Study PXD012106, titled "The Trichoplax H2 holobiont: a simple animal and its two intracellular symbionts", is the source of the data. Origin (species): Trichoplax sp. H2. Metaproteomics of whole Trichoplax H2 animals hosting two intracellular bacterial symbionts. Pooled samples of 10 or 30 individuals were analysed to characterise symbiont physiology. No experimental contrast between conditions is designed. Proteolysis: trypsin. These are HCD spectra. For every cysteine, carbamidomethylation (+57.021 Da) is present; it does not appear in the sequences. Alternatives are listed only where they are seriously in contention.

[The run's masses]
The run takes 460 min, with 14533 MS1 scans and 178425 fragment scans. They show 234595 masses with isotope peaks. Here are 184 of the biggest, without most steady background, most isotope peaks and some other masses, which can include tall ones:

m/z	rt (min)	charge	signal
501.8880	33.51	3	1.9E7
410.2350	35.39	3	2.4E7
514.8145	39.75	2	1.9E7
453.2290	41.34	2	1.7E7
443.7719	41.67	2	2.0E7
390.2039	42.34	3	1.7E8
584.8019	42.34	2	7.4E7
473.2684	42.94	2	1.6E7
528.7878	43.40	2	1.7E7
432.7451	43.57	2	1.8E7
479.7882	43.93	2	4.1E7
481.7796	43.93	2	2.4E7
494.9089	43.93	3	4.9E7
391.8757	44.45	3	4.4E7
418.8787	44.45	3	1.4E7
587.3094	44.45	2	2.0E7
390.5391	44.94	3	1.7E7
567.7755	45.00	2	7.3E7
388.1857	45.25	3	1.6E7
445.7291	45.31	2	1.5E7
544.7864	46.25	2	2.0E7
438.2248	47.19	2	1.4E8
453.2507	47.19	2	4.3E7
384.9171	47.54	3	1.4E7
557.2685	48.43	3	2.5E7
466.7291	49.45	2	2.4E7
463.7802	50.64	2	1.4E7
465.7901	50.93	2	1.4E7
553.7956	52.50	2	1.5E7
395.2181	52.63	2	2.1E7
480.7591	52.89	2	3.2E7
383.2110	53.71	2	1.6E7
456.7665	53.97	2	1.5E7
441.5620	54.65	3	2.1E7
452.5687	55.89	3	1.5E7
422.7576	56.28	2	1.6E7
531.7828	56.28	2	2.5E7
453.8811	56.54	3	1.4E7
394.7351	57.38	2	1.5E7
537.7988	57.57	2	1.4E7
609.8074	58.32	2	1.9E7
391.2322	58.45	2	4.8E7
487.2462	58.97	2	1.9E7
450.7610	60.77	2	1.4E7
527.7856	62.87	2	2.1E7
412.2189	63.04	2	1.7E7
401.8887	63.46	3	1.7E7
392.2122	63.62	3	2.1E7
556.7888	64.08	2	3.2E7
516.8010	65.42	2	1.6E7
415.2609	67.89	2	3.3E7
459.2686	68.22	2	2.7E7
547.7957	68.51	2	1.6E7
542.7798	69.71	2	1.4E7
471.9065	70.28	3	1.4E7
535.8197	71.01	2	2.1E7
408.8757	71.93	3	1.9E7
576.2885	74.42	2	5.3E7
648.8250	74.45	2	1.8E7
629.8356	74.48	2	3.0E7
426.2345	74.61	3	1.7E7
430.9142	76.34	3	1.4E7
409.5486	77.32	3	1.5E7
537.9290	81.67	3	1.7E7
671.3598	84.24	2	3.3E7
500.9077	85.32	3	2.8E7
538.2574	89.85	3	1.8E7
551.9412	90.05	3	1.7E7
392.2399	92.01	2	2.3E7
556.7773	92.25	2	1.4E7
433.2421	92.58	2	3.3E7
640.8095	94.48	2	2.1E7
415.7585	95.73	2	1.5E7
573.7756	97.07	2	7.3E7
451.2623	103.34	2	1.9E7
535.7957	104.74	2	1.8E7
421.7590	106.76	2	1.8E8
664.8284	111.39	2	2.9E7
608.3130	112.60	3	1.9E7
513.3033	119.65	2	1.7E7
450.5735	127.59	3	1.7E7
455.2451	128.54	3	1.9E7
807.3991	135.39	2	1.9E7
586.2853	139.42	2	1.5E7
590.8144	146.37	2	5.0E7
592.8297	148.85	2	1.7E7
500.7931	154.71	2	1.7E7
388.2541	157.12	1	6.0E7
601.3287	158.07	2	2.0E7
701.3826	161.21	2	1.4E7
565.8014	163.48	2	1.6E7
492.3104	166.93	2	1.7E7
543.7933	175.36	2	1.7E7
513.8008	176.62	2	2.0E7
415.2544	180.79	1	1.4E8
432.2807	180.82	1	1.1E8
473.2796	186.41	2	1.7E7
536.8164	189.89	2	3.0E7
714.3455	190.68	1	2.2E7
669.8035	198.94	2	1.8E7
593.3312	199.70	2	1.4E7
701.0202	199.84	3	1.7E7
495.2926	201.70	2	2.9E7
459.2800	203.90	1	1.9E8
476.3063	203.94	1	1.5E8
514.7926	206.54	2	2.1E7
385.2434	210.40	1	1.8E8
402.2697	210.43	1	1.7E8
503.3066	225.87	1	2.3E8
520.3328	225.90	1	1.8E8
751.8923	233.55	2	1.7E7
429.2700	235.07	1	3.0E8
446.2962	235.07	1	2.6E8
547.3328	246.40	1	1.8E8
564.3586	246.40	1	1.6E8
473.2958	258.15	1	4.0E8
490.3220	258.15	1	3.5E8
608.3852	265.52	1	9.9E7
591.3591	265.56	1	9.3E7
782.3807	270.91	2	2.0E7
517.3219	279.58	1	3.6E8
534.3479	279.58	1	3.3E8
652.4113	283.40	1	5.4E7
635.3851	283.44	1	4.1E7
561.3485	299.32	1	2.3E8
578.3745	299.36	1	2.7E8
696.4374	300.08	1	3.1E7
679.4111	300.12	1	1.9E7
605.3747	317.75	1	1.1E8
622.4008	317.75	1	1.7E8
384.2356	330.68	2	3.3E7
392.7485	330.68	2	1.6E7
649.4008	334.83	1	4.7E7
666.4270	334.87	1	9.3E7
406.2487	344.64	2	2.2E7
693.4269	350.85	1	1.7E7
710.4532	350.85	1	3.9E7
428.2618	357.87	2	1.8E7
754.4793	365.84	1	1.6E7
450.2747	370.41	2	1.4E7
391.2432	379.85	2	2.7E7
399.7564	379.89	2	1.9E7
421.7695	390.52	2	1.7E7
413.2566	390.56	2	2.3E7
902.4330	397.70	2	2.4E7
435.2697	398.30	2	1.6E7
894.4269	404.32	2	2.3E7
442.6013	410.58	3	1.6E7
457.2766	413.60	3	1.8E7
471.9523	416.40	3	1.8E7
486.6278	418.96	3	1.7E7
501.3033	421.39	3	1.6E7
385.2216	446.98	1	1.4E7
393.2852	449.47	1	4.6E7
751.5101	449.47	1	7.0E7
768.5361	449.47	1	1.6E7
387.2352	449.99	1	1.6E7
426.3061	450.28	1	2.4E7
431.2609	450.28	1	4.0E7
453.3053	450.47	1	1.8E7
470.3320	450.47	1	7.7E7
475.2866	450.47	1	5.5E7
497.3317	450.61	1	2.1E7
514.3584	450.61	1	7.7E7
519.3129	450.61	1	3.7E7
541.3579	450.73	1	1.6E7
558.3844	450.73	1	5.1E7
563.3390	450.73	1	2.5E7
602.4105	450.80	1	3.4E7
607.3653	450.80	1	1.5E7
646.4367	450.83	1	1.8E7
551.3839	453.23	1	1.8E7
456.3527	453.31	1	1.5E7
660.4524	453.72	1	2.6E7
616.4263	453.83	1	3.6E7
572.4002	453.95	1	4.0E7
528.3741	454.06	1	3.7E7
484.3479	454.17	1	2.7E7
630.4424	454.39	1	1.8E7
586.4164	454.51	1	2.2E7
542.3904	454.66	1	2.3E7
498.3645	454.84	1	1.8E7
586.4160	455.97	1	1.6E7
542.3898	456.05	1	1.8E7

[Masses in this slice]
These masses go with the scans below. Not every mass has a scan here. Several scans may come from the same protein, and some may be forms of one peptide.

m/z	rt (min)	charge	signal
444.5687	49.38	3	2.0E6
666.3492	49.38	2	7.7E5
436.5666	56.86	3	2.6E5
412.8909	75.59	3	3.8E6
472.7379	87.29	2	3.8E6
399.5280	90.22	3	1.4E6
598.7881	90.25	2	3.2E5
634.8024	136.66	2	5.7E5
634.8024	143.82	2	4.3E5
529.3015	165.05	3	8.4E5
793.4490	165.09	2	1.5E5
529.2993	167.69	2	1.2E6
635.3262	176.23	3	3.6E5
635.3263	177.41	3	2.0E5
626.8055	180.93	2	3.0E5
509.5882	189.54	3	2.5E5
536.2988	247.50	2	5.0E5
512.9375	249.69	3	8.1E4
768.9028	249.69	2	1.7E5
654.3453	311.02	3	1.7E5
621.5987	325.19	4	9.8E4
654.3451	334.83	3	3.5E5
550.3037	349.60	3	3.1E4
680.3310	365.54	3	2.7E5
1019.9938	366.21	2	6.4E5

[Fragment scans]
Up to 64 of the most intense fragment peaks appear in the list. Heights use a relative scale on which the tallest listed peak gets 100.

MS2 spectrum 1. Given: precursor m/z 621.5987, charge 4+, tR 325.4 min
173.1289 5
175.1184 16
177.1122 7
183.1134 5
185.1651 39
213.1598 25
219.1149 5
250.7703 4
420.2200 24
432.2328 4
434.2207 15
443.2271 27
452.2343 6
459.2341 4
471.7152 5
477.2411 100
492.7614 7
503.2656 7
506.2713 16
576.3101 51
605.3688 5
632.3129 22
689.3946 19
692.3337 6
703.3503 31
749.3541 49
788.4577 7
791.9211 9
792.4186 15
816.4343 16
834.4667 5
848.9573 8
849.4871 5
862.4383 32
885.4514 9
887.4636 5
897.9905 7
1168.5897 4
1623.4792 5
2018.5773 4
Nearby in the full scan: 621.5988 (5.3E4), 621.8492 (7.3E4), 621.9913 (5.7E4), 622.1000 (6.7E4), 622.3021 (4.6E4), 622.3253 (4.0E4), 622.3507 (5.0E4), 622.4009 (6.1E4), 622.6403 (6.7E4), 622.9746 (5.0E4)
Proposed peptide: VLEDAELKKGEIQEIVLVGGSTR (probable)
Labelled peaks: 477.2411: y5, 576.3101: y6, 185.1651: a2, 213.1598: b2, 420.2200: y4, 689.3946: y7, 175.1184: y1, 792.4186: b14 2+ 13C, 791.9211: b14 2+, 897.9905: b16 2+, 788.4577: y8, 459.2341: y5-H2O
Probably co-isolated: QFIDAQVTVIGADFSPR, charge 3, m/z 621.99; its peaks: 506.2713: y4, 692.3337: y6, 749.3541: y7, 862.4383: y8

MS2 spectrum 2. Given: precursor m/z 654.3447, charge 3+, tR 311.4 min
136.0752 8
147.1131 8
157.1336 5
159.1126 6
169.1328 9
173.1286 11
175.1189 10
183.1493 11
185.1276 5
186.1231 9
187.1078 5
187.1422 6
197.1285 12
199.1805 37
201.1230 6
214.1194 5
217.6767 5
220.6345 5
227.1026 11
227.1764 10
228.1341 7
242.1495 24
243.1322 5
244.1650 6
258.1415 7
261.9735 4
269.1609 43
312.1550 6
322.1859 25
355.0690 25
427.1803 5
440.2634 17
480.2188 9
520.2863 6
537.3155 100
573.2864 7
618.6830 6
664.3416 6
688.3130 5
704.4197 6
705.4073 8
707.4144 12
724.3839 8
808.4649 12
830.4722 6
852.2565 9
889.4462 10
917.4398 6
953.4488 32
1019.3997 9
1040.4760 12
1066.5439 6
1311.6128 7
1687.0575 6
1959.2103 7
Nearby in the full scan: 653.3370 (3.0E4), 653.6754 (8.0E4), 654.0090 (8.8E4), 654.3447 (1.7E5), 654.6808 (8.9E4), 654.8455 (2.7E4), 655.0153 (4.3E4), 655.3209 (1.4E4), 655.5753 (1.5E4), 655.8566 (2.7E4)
Proposed peptide: DNHLLANFDLTGIPPAPR (secure)
Labelled peaks: 537.3155: y5, 269.1609: y5 2+, 440.2634: y4, 1040.4760: b9, 707.4144: y7, 808.4649: y8, 175.1189: y1, 480.2188: b4, 1311.6128: b12, 664.3416: b6, 520.2863: y5-NH3, 220.6345: y4 2+

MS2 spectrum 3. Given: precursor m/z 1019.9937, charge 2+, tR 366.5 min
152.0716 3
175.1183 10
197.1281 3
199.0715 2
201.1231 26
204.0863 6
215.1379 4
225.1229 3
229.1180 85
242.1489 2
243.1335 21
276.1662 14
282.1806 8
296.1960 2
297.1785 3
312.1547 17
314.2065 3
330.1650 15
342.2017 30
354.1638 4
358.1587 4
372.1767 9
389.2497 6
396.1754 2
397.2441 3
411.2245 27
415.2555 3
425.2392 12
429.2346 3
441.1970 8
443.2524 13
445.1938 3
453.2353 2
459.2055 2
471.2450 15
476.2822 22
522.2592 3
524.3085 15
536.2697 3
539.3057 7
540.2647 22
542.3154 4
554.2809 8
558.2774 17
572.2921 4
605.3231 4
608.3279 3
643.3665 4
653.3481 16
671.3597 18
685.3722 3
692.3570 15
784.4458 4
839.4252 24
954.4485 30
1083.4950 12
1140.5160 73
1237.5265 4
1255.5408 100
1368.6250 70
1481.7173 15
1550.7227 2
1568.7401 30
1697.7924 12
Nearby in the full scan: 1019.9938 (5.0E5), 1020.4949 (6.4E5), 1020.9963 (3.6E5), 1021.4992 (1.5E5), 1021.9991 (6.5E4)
Proposed peptide: VEIESLLDGEDFSESLTR (secure)
Labelled peaks: 1255.5408: y11, 229.1180: b2, 1140.5160: y10, 1368.6250: y12, 1568.7401: y14, 342.2017: b3, 954.4485: y8, 201.1231: a2, 839.4252: y7, 540.2647: b5-H2O, 476.2822: y4, 243.1335: int. EI, 671.3597: b6, 558.2774: b5, 312.1547: int. IES-H2O, 653.3481: b6-H2O, 330.1650: int. IES, 471.2450: b4, 1481.7173: y13, 692.3570: y6, 276.1662: y2, 443.2524: a4, 1697.7924: y15, 1083.4950: y9, 175.1183: y1, 372.1767: int. EIE, 389.2497: y3, 784.4458: b7, 643.3665: a6, 605.3231: y5, 1237.5265: y11-H2O, 354.1638: int. EIE-H2O, 215.1379: int. LT, 314.2065: a3, 429.2346: int. SLLD, 197.1281: int. LT-H2O, 225.1229: int. EI-H2O, 459.2055: int. EIES, 1550.7227: y14-H2O, 453.2353: b4-H2O

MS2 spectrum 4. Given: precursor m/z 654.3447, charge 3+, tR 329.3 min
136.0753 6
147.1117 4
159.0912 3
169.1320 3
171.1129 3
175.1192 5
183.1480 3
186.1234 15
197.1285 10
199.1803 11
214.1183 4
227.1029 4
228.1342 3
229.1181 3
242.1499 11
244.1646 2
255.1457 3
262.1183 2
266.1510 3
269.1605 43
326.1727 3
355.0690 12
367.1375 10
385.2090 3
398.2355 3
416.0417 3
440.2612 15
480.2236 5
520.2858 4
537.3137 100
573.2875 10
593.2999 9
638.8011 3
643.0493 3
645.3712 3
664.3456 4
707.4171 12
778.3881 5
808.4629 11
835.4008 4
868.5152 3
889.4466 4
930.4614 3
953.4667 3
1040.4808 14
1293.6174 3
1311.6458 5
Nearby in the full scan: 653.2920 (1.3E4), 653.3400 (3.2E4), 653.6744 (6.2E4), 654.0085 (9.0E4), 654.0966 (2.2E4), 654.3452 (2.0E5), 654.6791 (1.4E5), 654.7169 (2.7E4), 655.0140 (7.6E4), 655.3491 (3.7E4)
Same precursor as scan 2, but 18 min later. Shared peaks include scan 2's b6, b9, y1, y4, y5, y5 2+, y7 and y8.
Proposed peptide: DNHLLANFDLTGIPPAPR (secure)
Labelled peaks: 537.3137: y5, 269.1605: y5 2+, 440.2612: y4, 1040.4808: b9, 707.4171: y7, 808.4629: y8, 367.1375: b3, 593.2999: b5, 480.2236: b4, 1311.6458: b12, 175.1192: y1, 778.3881: b7, 520.2858: y5-NH3, 664.3456: b6, 255.1457: y2-NH3, 1293.6174: b12-H2O, 229.1181: int. DL, 171.1129: int. GI, 266.1510: int. PPA, 262.1183: int. NF

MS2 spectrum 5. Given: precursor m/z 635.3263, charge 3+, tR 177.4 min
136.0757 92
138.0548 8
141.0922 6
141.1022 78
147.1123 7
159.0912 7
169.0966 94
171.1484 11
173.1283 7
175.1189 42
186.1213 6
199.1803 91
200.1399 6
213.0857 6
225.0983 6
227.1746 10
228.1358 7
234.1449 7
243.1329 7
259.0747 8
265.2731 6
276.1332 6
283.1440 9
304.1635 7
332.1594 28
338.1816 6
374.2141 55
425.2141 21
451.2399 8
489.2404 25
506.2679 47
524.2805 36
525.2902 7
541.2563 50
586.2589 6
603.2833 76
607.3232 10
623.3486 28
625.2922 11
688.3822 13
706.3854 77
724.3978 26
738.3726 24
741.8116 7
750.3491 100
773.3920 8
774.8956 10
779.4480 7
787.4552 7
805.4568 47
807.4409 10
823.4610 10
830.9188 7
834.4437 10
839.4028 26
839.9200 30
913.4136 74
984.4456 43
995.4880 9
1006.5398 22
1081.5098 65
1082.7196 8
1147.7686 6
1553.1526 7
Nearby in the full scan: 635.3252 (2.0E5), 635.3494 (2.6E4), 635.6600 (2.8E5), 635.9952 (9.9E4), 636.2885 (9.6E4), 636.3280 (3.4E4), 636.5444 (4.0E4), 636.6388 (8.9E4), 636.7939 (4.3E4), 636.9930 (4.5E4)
Proposed peptide: VTHSVVTVPAYFNDAQR (secure)
Labelled peaks: 750.3491: y6, 169.0966: int. PA, 136.0757: imm(Y), 141.1022: int. PA-CO, 706.3854: b7-H2O, 603.2833: y5, 913.4136: y7, 1081.5098: y9, 374.2141: y3, 541.2563: y9 2+, 805.4568: b8-H2O, 506.2679: b5-H2O, 984.4456: y8, 175.1189: y1, 524.2805: b5, 623.3486: b6, 332.1594: int. PAY, 724.3978: b7, 489.2404: y4, 425.2141: b4, 774.8956: y14-H2O 2+, 823.4610: b8, 173.1283: a2, 338.1816: b3, 586.2589: y5-NH3, 225.0983: int. HS

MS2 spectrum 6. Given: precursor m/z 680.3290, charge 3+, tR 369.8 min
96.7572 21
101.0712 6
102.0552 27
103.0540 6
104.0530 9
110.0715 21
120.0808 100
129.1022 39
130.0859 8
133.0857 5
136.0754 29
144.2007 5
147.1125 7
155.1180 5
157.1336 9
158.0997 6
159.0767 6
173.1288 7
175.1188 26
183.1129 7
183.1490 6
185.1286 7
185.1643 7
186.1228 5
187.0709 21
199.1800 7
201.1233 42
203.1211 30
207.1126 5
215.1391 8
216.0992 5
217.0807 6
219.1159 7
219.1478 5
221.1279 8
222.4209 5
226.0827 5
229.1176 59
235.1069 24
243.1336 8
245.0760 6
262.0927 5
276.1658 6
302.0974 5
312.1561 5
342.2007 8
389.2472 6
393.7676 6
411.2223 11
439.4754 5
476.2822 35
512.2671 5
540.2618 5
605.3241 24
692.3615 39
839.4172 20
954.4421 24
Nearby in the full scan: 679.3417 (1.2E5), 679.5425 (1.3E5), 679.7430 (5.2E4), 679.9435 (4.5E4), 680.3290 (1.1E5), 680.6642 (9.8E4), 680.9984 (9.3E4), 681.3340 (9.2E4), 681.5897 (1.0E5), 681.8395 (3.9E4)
The same neutral mass as scan 3, at another charge, but 3 min later. Shared peaks include that scan's y1, y2, y3, y4, y5, y6, y7 and y8.
Proposed peptide: VEIESLLDGEDFSESLTR (secure)
Labelled peaks: 120.0808: imm(F), 229.1176: b2, 201.1233: a2, 692.3615: y6, 476.2822: y4, 102.0552: imm(E), 175.1188: y1, 235.1069: int. FS, 605.3241: y5, 954.4421: y8, 187.0709: int. GE, 839.4172: y7, 215.1391: int. LT, 342.2007: b3, 243.1336: int. EI, 276.1658: y2, 245.0760: int. ED, 217.0807: int. ES, 389.2472: y3, 159.0767: int. GE-CO, 186.1228: y3-H2O 2+, 302.0974: int. DGE, 540.2618: b5-H2O, 207.1126: int. FS-CO

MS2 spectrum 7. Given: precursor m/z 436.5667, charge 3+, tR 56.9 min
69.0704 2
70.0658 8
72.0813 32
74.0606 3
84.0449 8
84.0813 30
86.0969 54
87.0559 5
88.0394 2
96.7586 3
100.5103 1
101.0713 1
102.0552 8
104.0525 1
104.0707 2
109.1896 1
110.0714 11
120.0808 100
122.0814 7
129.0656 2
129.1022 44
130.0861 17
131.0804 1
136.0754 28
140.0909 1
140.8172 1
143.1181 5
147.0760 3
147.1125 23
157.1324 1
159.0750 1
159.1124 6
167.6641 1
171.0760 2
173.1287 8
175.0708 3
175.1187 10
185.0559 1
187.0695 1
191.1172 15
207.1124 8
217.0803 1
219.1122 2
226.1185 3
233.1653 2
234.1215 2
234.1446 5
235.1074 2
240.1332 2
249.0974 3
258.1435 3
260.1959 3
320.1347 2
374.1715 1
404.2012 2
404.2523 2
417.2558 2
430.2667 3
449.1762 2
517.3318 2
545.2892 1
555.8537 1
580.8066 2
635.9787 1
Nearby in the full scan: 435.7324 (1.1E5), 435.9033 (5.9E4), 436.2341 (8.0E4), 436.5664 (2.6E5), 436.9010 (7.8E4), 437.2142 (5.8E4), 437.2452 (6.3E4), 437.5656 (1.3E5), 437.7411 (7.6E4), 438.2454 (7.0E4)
Proposed peptide: FADDDKVLKEK (favoured)
Labelled peaks: 120.0808: imm(F), 86.0969: imm(L/I), 129.1022: y1-H2O, 72.0813: imm(V), 84.0813: imm(K-NH3), 147.1125: y1, 130.0861: y1-NH3, 191.1172: a2, 102.0552: imm(E), 84.0449: imm(E-H2O), 74.0606: y1 2+, 258.1435: y2-H2O, 430.2667: y7 2+, 580.8066: y10 2+, 517.3318: y4, 404.2523: y3, 88.0394: imm(D), 219.1122: b2, 187.0695: int. AD, 545.2892: y9 2+, 159.0750: int. AD-CO

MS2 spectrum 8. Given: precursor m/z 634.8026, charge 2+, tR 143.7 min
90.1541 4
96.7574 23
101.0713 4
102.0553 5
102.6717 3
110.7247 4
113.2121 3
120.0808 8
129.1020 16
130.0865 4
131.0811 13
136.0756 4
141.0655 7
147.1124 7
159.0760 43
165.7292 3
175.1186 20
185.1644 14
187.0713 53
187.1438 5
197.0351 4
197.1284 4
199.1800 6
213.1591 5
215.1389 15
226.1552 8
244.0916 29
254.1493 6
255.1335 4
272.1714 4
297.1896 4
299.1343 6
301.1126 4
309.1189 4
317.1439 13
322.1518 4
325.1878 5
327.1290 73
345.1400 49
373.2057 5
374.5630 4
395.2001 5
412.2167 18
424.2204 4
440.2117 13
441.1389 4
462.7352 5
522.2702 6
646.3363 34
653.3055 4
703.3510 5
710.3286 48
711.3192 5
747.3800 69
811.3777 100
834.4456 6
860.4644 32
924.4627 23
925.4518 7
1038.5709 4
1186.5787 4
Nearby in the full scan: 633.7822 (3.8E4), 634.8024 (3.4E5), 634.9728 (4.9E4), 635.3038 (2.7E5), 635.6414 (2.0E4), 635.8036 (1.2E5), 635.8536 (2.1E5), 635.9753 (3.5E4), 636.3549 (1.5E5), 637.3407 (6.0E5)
Proposed peptide: DAGTITGMTVM[Oxidation]R (secure)
Labelled peaks: 811.3777: y7, 327.1290: b4-H2O, 747.3800: y7-CH4SO, 187.0713: b2, 345.1400: b4, 710.3286: y6, 159.0760: a2, 646.3363: y6-CH4SO, 860.4644: y8-CH4SO, 244.0916: b3, 924.4627: y8, 175.1186: y1, 215.1389: int. TI, 440.2117: b5-H2O, 317.1439: a4, 522.2702: y4, 462.7352: y8 2+, 187.1438: int. TI-CO, 373.2057: int. GTIT, 653.3055: y5, 322.1518: y2, 197.1284: int. TI-H2O

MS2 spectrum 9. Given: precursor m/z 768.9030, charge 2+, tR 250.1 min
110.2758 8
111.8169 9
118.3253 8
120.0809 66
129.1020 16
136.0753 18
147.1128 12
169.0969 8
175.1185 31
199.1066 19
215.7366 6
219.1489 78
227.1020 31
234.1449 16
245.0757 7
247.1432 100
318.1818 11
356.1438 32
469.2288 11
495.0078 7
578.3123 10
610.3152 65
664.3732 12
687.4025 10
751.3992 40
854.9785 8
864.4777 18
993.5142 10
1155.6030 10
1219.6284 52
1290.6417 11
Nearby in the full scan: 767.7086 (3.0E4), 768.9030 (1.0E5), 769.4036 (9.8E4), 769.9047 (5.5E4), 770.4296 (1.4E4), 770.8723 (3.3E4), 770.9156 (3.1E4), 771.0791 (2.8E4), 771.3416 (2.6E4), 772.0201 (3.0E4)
Proposed peptide: VFAPEEISAM[Oxidation]VLSK (secure)
Labelled peaks: 247.1432: b2, 219.1489: a2, 120.0809: imm(F), 610.3152: y11 2+, 1219.6284: y11, 751.3992: y7, 356.1438: int. PEE, 227.1020: int. PE, 199.1066: int. PE-CO, 864.4777: y8, 234.1449: y2, 129.1020: y1-H2O, 664.3732: y6, 147.1128: y1, 318.1818: b3, 1290.6417: y12, 469.2288: int. PEEI, 578.3123: y11-CH4SO 2+, 993.5142: y9, 687.4025: y7-CH4SO, 169.0969: int. AP

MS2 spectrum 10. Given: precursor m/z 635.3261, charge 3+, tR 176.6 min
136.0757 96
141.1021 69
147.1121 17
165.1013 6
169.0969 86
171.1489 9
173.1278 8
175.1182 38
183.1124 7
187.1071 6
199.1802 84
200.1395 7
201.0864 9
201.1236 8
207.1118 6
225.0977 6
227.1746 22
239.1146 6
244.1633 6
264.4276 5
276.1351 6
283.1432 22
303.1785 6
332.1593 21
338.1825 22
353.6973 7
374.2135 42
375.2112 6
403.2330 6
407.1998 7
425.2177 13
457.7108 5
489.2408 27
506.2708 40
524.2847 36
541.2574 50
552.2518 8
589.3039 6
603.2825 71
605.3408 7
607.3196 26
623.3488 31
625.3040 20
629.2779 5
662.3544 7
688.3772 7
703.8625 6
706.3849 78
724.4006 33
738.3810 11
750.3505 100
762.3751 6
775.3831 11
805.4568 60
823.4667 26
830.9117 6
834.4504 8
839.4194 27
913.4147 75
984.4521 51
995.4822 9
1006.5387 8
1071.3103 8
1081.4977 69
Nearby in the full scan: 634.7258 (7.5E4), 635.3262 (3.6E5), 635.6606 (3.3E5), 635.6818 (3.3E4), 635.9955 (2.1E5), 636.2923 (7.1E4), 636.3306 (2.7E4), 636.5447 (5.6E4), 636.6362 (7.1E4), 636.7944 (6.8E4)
Same precursor as scan 5. Recurring here: scan 5's y3, y4, y5, y6, y7, y8, y9 and y9 2+.
Proposed peptide: VTHSVVTVPAYFNDAQR (secure)
Labelled peaks: 750.3505: y6, 136.0757: imm(Y), 169.0969: int. PA, 706.3849: b7-H2O, 913.4147: y7, 603.2825: y5, 141.1021: int. PA-CO, 1081.4977: y9, 805.4568: b8-H2O, 984.4521: y8, 541.2574: y9 2+, 374.2135: y3, 506.2708: b5-H2O, 175.1182: y1, 524.2847: b5, 724.4006: b7, 623.3488: b6, 489.2408: y4, 823.4667: b8, 338.1825: b3, 332.1593: int. PAY, 425.2177: b4, 775.3831: y14-NH3 2+, 201.1236: b2, 173.1278: a2, 353.6973: b7-H2O 2+, 605.3408: b6-H2O, 183.1124: b2-H2O, 407.1998: b4-H2O, 225.0977: int. HS, 187.1071: int. SV, 239.1146: int. TH, 303.1785: y2, 403.2330: b8-H2O 2+

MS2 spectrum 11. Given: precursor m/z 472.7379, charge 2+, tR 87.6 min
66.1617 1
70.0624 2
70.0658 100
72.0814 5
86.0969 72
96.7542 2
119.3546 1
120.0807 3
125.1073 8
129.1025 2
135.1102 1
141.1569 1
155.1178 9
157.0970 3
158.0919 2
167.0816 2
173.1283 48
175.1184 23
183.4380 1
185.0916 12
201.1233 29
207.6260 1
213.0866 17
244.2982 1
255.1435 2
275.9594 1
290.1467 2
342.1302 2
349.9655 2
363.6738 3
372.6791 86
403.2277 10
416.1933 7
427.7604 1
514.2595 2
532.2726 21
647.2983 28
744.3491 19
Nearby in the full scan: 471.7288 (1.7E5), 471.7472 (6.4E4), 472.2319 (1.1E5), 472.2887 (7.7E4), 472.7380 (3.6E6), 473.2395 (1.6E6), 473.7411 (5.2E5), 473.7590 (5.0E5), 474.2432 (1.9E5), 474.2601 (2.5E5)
Proposed peptide: LSPDEIDR (secure)
Labelled peaks: 70.0658: imm(P), 372.6791: y6 2+, 86.0969: imm(L/I), 173.1283: a2, 201.1233: b2, 647.2983: y5, 175.1184: y1, 532.2726: y4, 744.3491: y6, 213.0866: int. PD, 185.0916: int. SP, 403.2277: y3, 416.1933: y7 2+, 363.6738: y6-H2O 2+, 157.0970: int. SP-CO, 342.1302: int. PDE, 167.0816: int. SP-H2O, 290.1467: y2, 158.0919: y1-NH3, 514.2595: y4-H2O

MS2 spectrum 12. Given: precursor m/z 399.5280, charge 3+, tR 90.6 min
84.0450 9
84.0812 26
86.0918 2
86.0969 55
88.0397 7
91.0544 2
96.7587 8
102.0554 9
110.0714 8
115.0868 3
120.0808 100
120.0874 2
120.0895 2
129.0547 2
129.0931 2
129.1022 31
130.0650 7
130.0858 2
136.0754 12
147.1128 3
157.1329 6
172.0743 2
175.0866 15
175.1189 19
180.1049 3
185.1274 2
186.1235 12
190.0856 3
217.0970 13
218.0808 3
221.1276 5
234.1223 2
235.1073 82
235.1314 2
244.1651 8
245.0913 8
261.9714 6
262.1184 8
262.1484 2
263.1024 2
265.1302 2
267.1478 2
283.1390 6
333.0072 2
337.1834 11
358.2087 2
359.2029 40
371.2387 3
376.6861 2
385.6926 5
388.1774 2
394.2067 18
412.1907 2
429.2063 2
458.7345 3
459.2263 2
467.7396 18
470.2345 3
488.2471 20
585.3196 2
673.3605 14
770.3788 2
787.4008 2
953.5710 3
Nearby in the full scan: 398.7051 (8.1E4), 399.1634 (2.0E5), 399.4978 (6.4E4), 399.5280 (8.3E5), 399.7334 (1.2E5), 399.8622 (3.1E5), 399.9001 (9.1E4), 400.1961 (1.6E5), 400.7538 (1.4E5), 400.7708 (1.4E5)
Proposed peptide: DFFNGKEPSR (secure)
Labelled peaks: 120.0808: imm(F), 235.1073: a2, 359.2029: y3, 84.0812: imm(K-NH3), 488.2471: y4, 175.1189: y1, 467.7396: y8 2+, 394.2067: y7 2+, 673.3605: y6, 186.1235: int. GK, 337.1834: y6 2+, 102.0554: imm(E), 84.0450: imm(E-H2O), 262.1184: int. FN, 245.0913: b2-H2O, 88.0397: a1, 385.6926: y7-NH3 2+, 458.7345: y8-H2O 2+, 470.2345: y4-H2O, 180.1049: y3 2+, 787.4008: y7, 263.1024: b2, 234.1223: int. FN-CO, 459.2263: y8-NH3 2+, 770.3788: y7-NH3, 429.2063: int. NGKE, 262.1484: y2

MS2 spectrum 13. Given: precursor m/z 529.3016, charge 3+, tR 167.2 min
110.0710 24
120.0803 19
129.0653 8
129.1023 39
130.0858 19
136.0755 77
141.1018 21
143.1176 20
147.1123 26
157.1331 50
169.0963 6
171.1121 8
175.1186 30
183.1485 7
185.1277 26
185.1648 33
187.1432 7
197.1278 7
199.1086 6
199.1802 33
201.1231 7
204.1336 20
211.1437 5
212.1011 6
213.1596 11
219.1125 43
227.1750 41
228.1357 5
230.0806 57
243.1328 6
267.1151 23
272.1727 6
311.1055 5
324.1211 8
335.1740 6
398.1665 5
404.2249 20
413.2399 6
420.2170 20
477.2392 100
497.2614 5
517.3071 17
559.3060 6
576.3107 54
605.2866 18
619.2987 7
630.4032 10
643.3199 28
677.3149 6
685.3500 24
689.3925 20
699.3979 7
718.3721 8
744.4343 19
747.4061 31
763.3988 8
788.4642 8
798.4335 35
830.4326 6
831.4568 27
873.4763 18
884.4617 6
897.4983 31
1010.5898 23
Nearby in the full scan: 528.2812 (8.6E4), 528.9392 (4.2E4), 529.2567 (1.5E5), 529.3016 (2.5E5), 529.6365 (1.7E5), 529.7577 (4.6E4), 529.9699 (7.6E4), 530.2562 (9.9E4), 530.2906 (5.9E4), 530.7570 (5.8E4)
Compared with scan 1, the neutral mass is about 897.48 Da lighter. Recurring here: scan 1's y1, y4, y5, y6, y7 and y8.
Proposed peptide: KGEIQEIVLVGGSTR (secure)
Labelled peaks: 477.2392: y5, 576.3107: y6, 798.4335: b7, 897.4983: b8, 175.1186: y1, 685.3500: b6, 1010.5898: b9, 689.3925: y7, 420.2170: y4, 788.4642: y8, 169.0963: b2-NH3

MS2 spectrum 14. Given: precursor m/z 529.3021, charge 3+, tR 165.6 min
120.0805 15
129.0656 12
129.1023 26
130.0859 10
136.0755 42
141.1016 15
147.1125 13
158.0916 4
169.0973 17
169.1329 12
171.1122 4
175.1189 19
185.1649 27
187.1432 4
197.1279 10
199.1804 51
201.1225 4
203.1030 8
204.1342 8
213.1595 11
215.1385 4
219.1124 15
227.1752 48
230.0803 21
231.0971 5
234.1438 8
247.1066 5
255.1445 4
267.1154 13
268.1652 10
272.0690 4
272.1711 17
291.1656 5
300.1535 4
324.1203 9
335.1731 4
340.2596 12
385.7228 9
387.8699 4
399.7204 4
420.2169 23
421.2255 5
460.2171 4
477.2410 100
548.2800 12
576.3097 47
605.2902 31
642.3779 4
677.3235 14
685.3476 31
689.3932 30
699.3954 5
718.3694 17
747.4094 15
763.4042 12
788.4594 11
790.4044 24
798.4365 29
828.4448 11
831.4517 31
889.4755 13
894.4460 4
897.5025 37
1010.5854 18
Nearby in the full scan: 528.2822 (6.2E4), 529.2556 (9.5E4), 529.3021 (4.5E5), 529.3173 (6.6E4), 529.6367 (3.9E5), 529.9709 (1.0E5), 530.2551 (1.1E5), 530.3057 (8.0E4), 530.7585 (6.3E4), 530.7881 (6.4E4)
The same precursor as scan 13, but 2 min earlier. Recurring here: scan 13's b8, b9, y1, y4, y5, y6, y7 and y8.
Proposed peptide: KGEIQEIVLVGGSTR (secure)
Labelled peaks: 477.2410: y5, 576.3097: y6, 897.5025: b8, 685.3476: b6, 689.3932: y7, 798.4365: b7, 420.2169: y4, 175.1189: y1, 1010.5854: b9, 169.0973: b2-NH3, 788.4594: y8, 158.0916: y1-NH3, 399.7204: b7 2+, 460.2171: y5-NH3, 300.1535: int. GEI

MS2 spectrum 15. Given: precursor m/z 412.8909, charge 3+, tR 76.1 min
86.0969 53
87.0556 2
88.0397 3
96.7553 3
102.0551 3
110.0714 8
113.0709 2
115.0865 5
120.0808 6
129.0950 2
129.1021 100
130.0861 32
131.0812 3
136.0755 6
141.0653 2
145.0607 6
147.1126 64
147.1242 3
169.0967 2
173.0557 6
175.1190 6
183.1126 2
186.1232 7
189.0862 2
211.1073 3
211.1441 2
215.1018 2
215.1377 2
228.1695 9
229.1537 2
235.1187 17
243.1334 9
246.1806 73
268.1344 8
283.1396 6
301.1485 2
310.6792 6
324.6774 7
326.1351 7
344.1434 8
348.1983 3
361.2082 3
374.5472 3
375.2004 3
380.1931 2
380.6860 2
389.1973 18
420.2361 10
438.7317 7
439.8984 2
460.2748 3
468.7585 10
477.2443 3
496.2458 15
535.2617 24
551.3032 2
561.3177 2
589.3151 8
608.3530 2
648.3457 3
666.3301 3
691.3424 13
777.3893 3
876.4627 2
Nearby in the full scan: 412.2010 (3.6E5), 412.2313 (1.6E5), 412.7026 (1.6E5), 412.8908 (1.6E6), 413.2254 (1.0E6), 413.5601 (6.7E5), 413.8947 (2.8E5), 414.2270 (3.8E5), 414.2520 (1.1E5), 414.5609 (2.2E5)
Proposed peptide: N[Deamidated]GKPHIEVDVK (secure)
Labelled peaks: 129.1021: y1-H2O, 246.1806: y2, 147.1126: y1, 86.0969: imm(L/I), 130.0861: y1-NH3, 535.2617: b5, 389.1973: b7 2+, 235.1187: int. PH, 496.2458: b9 2+, 691.3424: int. PHIEVD, 420.2361: y7 2+, 468.7585: y8 2+, 228.1695: y2-H2O, 243.1334: int. IE, 344.1434: int. EVD, 110.0714: imm(H), 589.3151: y5, 268.1344: b5 2+, 186.1232: int. GK, 324.6774: b6 2+, 438.7317: b8 2+, 326.1351: int. EVD-H2O, 173.0557: b2, 145.0607: a2, 283.1396: b3-H2O, 374.5472: y10 3+, 102.0551: imm(E), 777.3893: b7, 88.0397: a1, 460.2748: y4, 361.2082: y3, 648.3457: b6, 477.2443: int. PHIE, 876.4627: b8, 229.1537: y2-NH3, 380.1931: b4-H2O, 215.1018: int. VD, 215.1377: int. IE-CO, 301.1485: b3, 561.3177: y10 2+, 380.6860: b7-NH3 2+

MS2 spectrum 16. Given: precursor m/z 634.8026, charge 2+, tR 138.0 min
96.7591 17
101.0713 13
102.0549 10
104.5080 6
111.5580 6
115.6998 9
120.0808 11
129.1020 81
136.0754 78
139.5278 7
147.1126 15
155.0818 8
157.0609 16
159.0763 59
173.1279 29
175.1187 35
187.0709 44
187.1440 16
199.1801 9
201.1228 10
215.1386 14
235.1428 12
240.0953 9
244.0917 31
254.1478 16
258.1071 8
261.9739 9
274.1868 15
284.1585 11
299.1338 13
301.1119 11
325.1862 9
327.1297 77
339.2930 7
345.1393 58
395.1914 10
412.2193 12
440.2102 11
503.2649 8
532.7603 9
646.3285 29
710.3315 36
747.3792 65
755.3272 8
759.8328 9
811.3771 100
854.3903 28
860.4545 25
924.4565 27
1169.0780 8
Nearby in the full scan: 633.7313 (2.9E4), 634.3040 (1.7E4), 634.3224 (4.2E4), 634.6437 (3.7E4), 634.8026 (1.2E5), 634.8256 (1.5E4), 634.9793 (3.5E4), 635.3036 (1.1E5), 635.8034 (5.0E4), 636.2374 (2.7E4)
Same precursor as scan 8, but 6 min earlier. A modification may sit on another residue here, which would move the fragments between the two sites. Recurring here: that scan's b2, b3, b4, y1, y6, y7 and y8.
Proposed peptide: DAGTITGM[Oxidation]TVMR (uncertain) or DAGTITGMTVM[Oxidation]R (uncertain)
Labelled peaks for the leading candidate: 811.3771: y7, 327.1297: b4-H2O, 747.3792: y7-CH4SO, 159.0763: a2, 345.1393: b4, 187.0709: b2, 710.3315: y6, 175.1187: y1, 244.0917: b3, 646.3285: y6-CH4SO, 173.1279: int. TV-CO, 924.4565: y8, 187.1440: int. TI-CO, 215.1386: int. TI, 440.2102: b5-H2O, 201.1228: int. TV, 532.7603: y10-H2O 2+

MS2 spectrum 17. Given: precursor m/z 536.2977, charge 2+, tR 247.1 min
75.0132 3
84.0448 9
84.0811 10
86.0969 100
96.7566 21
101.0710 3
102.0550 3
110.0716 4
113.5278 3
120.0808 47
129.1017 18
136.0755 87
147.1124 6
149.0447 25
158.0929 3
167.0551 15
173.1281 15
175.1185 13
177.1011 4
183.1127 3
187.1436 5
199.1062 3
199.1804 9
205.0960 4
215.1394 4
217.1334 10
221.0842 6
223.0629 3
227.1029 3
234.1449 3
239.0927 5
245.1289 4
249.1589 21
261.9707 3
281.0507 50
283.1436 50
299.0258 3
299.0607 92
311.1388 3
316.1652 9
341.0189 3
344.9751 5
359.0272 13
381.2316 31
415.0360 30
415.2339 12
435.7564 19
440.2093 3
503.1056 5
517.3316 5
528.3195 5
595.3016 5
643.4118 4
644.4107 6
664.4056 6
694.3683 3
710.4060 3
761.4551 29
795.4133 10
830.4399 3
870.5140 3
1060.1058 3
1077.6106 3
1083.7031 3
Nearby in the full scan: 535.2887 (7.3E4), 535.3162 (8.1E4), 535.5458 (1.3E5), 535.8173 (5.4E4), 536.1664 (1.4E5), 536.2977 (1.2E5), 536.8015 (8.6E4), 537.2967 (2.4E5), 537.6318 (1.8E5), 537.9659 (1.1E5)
Proposed peptide: YFPFAVISK (secure)
Labelled peaks: 86.0969: imm(L/I), 136.0755: imm(Y), 283.1436: a2, 120.0808: imm(F), 381.2316: y7 2+, 761.4551: y7, 129.1017: y1-H2O, 415.2339: int. PFAV, 217.1334: int. FP-CO, 84.0811: imm(K-NH3), 316.1652: int. PFA, 664.4056: y6, 147.1124: y1, 528.3195: int. PFAVI, 517.3316: y5, 245.1289: int. FP, 215.1394: y4-NH3 2+, 311.1388: b2, 234.1449: y2

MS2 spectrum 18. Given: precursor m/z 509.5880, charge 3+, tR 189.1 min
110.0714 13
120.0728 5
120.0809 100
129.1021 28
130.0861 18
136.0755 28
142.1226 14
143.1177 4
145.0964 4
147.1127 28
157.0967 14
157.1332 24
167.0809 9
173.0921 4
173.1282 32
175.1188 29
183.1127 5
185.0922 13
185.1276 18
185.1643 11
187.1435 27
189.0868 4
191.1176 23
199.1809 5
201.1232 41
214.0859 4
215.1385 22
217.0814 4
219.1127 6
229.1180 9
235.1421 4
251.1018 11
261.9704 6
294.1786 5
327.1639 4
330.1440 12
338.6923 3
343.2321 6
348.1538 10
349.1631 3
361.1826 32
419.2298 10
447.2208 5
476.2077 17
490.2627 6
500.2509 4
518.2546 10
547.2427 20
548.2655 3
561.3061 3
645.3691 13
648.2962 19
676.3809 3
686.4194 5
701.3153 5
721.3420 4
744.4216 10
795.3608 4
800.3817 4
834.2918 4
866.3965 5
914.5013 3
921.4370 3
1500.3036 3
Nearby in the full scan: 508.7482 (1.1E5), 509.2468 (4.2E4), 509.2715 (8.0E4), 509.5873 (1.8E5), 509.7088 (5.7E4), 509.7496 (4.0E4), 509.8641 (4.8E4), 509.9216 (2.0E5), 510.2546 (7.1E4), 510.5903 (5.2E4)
Proposed peptide: ITPSYVAFTADGER (secure)
Labelled peaks: 120.0809: imm(F), 361.1826: y3, 175.1188: y1, 136.0755: imm(Y), 187.1435: a2, 215.1385: b2, 547.2427: y5, 648.2962: y6, 476.2077: y4, 330.1440: int. PSY-H2O, 419.2298: int. VAFT, 348.1538: int. PSY, 447.2208: int. PSYV, 866.3965: y8, 294.1786: b3-H2O, 795.3608: y7

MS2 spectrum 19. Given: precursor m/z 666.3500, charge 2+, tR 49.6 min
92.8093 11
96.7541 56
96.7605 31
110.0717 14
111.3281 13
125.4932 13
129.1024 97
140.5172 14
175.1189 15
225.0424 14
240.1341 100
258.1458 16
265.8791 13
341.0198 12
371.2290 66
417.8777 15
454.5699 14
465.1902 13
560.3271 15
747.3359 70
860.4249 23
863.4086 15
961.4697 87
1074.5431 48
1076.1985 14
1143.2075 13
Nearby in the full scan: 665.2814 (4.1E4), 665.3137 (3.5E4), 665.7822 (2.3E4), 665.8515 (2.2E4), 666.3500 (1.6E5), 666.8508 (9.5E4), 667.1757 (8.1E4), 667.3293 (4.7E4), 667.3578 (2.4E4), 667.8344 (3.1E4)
Proposed peptide: EKITITNDQNR (secure)
Labelled peaks: 240.1341: b2-H2O, 961.4697: y8, 747.3359: y6, 371.2290: b3, 1074.5431: y9, 860.4249: y7, 258.1458: b2, 175.1189: y1

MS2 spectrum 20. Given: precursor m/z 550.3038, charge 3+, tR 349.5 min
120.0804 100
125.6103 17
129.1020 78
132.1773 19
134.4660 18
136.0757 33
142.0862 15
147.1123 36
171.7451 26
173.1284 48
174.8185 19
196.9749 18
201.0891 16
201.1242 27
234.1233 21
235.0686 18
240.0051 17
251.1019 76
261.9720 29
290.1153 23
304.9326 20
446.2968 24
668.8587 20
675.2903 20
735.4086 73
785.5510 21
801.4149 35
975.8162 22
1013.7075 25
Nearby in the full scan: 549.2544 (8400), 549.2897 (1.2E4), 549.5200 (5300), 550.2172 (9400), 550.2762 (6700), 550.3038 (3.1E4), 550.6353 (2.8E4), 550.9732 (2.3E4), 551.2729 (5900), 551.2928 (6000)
Proposed peptide: KVFAPEEISAMVLSK (probable)
Labelled peaks: 120.0804: imm(F), 129.1020: y1-H2O, 735.4086: y7, 147.1123: y1, 801.4149: b7, 446.2968: y4, 290.1153: int. SAM

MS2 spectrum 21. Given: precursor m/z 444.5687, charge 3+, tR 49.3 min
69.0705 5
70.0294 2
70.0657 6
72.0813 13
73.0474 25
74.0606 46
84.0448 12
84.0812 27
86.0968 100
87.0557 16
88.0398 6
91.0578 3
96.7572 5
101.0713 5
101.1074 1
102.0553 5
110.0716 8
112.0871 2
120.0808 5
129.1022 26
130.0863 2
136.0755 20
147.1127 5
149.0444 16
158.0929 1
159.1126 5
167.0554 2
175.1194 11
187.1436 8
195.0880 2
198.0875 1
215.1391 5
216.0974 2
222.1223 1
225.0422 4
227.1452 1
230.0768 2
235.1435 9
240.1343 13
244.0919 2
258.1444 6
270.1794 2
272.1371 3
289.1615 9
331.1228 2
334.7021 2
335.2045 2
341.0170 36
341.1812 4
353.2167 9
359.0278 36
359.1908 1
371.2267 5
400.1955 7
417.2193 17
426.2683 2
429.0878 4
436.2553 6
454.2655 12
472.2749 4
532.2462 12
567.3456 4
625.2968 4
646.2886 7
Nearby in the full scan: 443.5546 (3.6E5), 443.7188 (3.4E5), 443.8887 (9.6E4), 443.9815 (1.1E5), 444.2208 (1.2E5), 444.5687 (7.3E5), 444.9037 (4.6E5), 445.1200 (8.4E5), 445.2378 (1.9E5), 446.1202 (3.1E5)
The same neutral mass as scan 19, in a different charge state and at about the same time. The peaks in common include that scan's b2, b3 and y1.
Proposed peptide: EKITITNDQNR (secure)
Labelled peaks: 86.0968: imm(L/I), 74.0606: imm(T), 84.0812: imm(K-NH3), 417.2193: y3, 87.0557: imm(N), 240.1343: b2-H2O, 454.2655: b4-H2O, 84.0448: imm(E-H2O), 532.2462: y4, 175.1194: y1, 353.2167: b3-H2O, 289.1615: y2, 400.1955: y3-NH3, 646.2886: y5, 88.0398: imm(D), 258.1444: b2, 101.0713: imm(Q), 102.0553: a1, 371.2267: b3, 472.2749: b4, 567.3456: b5-H2O, 272.1371: y2-NH3, 112.0871: imm(R-NH3), 331.1228: int. TND, 334.7021: b6-H2O 2+, 158.0929: y1-NH3, 101.1074: imm(K)

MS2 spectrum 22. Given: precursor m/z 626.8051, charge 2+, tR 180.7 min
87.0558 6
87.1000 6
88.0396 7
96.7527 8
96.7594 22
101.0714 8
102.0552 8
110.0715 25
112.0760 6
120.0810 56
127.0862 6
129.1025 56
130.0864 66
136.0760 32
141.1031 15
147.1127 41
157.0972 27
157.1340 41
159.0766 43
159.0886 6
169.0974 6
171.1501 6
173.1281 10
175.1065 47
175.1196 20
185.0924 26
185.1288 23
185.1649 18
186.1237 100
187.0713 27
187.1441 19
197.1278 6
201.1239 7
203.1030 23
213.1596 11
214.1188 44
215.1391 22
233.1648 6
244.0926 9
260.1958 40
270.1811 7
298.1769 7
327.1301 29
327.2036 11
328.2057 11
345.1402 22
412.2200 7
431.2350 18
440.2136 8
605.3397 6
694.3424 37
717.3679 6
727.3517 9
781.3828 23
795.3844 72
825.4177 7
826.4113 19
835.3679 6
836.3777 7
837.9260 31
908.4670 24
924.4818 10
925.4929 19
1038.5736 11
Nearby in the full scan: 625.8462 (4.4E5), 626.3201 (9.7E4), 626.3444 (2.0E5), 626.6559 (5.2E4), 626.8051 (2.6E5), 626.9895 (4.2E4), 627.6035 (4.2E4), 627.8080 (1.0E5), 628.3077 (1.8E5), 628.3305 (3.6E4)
Compared with scan 8, this peptide measures about 15.99 Da lighter. Recurring here: scan 8's b2, b3, b4 and y1. Moved by the same mass: that scan's y6 to 694.3424, y7 to 795.3844, y8 to 908.4670.
Proposed peptide: DAGTITGMTVMR (secure)
Labelled peaks: 795.3844: y7, 159.0766: a2, 694.3424: y6, 327.1301: b4-H2O, 187.0713: b2, 908.4670: y8, 345.1402: b4, 175.1196: y1, 244.0926: b3, 440.2136: b5-H2O, 88.0396: a1

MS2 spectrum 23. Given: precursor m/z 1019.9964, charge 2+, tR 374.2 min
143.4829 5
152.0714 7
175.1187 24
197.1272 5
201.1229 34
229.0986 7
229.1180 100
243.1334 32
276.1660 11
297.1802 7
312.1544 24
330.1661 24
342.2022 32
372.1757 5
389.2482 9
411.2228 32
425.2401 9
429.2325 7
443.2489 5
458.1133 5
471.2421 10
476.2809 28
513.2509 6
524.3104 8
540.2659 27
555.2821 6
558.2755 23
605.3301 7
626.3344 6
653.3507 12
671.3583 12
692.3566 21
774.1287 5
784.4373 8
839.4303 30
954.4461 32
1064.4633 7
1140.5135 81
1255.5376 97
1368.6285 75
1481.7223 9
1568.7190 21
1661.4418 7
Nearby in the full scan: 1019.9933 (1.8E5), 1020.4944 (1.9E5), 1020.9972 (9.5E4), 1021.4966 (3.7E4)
Same precursor as scan 3, but 8 min later. Recurring here: that scan's y6, y7, y8, y10, y11, y12, y13 and y14.
Proposed peptide: VEIESLLDGEDFSESLTR (secure)
Labelled peaks: 229.1180: b2, 1255.5376: y11, 1140.5135: y10, 1368.6285: y12, 201.1229: a2, 243.1334: int. EI, 342.2022: b3, 954.4461: y8, 839.4303: y7, 476.2809: y4, 540.2659: b5-H2O, 175.1187: y1, 312.1544: int. IES-H2O, 330.1661: int. IES, 558.2755: b5, 692.3566: y6, 1568.7190: y14, 671.3583: b6, 653.3507: b6-H2O, 276.1660: y2, 471.2421: b4, 1481.7223: y13, 389.2482: y3, 784.4373: b7, 429.2325: int. SLLD, 605.3301: y5, 372.1757: int. EIE, 443.2489: a4

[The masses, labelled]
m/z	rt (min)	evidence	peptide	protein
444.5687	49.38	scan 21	EKITITNDQNR	Endoplasmic reticulum chaperone BIP (B3RNC0)
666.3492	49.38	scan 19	EKITITNDQNR	Endoplasmic reticulum chaperone BIP (B3RNC0)
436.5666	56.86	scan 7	FADDDKVLKEK (uncertain)	Endoplasmic reticulum chaperone BIP (B3RNC0), if the peptide is right
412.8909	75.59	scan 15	N[Deamidated]GKPHIEVDVK	Endoplasmic reticulum chaperone BIP (B3RNC0)
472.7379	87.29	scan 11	LSPDEIDR	Endoplasmic reticulum chaperone BIP (B3RNC0)
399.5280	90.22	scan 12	DFFNGKEPSR	Endoplasmic reticulum chaperone BIP (B3RNC0)
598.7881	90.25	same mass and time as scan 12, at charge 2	DFFNGKEPSR	Endoplasmic reticulum chaperone BIP (B3RNC0)
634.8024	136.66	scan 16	DAGTITGM[Oxidation]TVMR (site uncertain)	Endoplasmic reticulum chaperone BIP (B3RNC0)
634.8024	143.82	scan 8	DAGTITGMTVM[Oxidation]R	Endoplasmic reticulum chaperone BIP (B3RNC0)
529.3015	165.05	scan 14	KGEIQEIVLVGGSTR	Endoplasmic reticulum chaperone BIP (B3RNC0)
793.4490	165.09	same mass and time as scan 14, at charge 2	KGEIQEIVLVGGSTR	Endoplasmic reticulum chaperone BIP (B3RNC0)
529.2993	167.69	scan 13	KGEIQEIVLVGGSTR	Endoplasmic reticulum chaperone BIP (B3RNC0)
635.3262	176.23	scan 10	VTHSVVTVPAYFNDAQR	Endoplasmic reticulum chaperone BIP (B3RNC0)
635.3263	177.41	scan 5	VTHSVVTVPAYFNDAQR	Endoplasmic reticulum chaperone BIP (B3RNC0)
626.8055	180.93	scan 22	DAGTITGMTVMR	Endoplasmic reticulum chaperone BIP (B3RNC0)
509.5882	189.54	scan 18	ITPSYVAFTADGER	Endoplasmic reticulum chaperone BIP (B3RNC0)
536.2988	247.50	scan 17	YFPFAVISK	Endoplasmic reticulum chaperone BIP (B3RNC0)
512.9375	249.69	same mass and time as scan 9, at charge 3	VFAPEEISAM[Oxidation]VLSK	Endoplasmic reticulum chaperone BIP (B3RNC0)
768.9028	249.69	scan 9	VFAPEEISAM[Oxidation]VLSK	Endoplasmic reticulum chaperone BIP (B3RNC0)
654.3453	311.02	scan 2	DNHLLANFDLTGIPPAPR	Endoplasmic reticulum chaperone BIP (B3RNC0)
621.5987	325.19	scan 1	VLEDAELKKGEIQEIVLVGGSTR	Endoplasmic reticulum chaperone BIP (B3RNC0)
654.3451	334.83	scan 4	DNHLLANFDLTGIPPAPR	Endoplasmic reticulum chaperone BIP (B3RNC0)
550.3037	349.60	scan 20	KVFAPEEISAMVLSK	Endoplasmic reticulum chaperone BIP (B3RNC0)
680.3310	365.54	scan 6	VEIESLLDGEDFSESLTR	Endoplasmic reticulum chaperone BIP (B3RNC0)
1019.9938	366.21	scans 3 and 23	VEIESLLDGEDFSESLTR	Endoplasmic reticulum chaperone BIP (B3RNC0)

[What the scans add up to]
- Scans 1, 2, 3, 4, 5, 6, 8, 9, 10, 11, 12, 13, 14, 15, 16, 17, 18, 19, 20, 21, 22 and 23: 14 peptides of Endoplasmic reticulum chaperone BIP (TRIADDRAFT_63625, B3RNC0, Trichoplax adhaerens). These scans cover residues 63-76, 116-135, 139-153, 166-182, 187-198, 308-325, 346-368, 378-387, 476-493 and 523-541 of its 666 residues. Scan 7 may belong here too.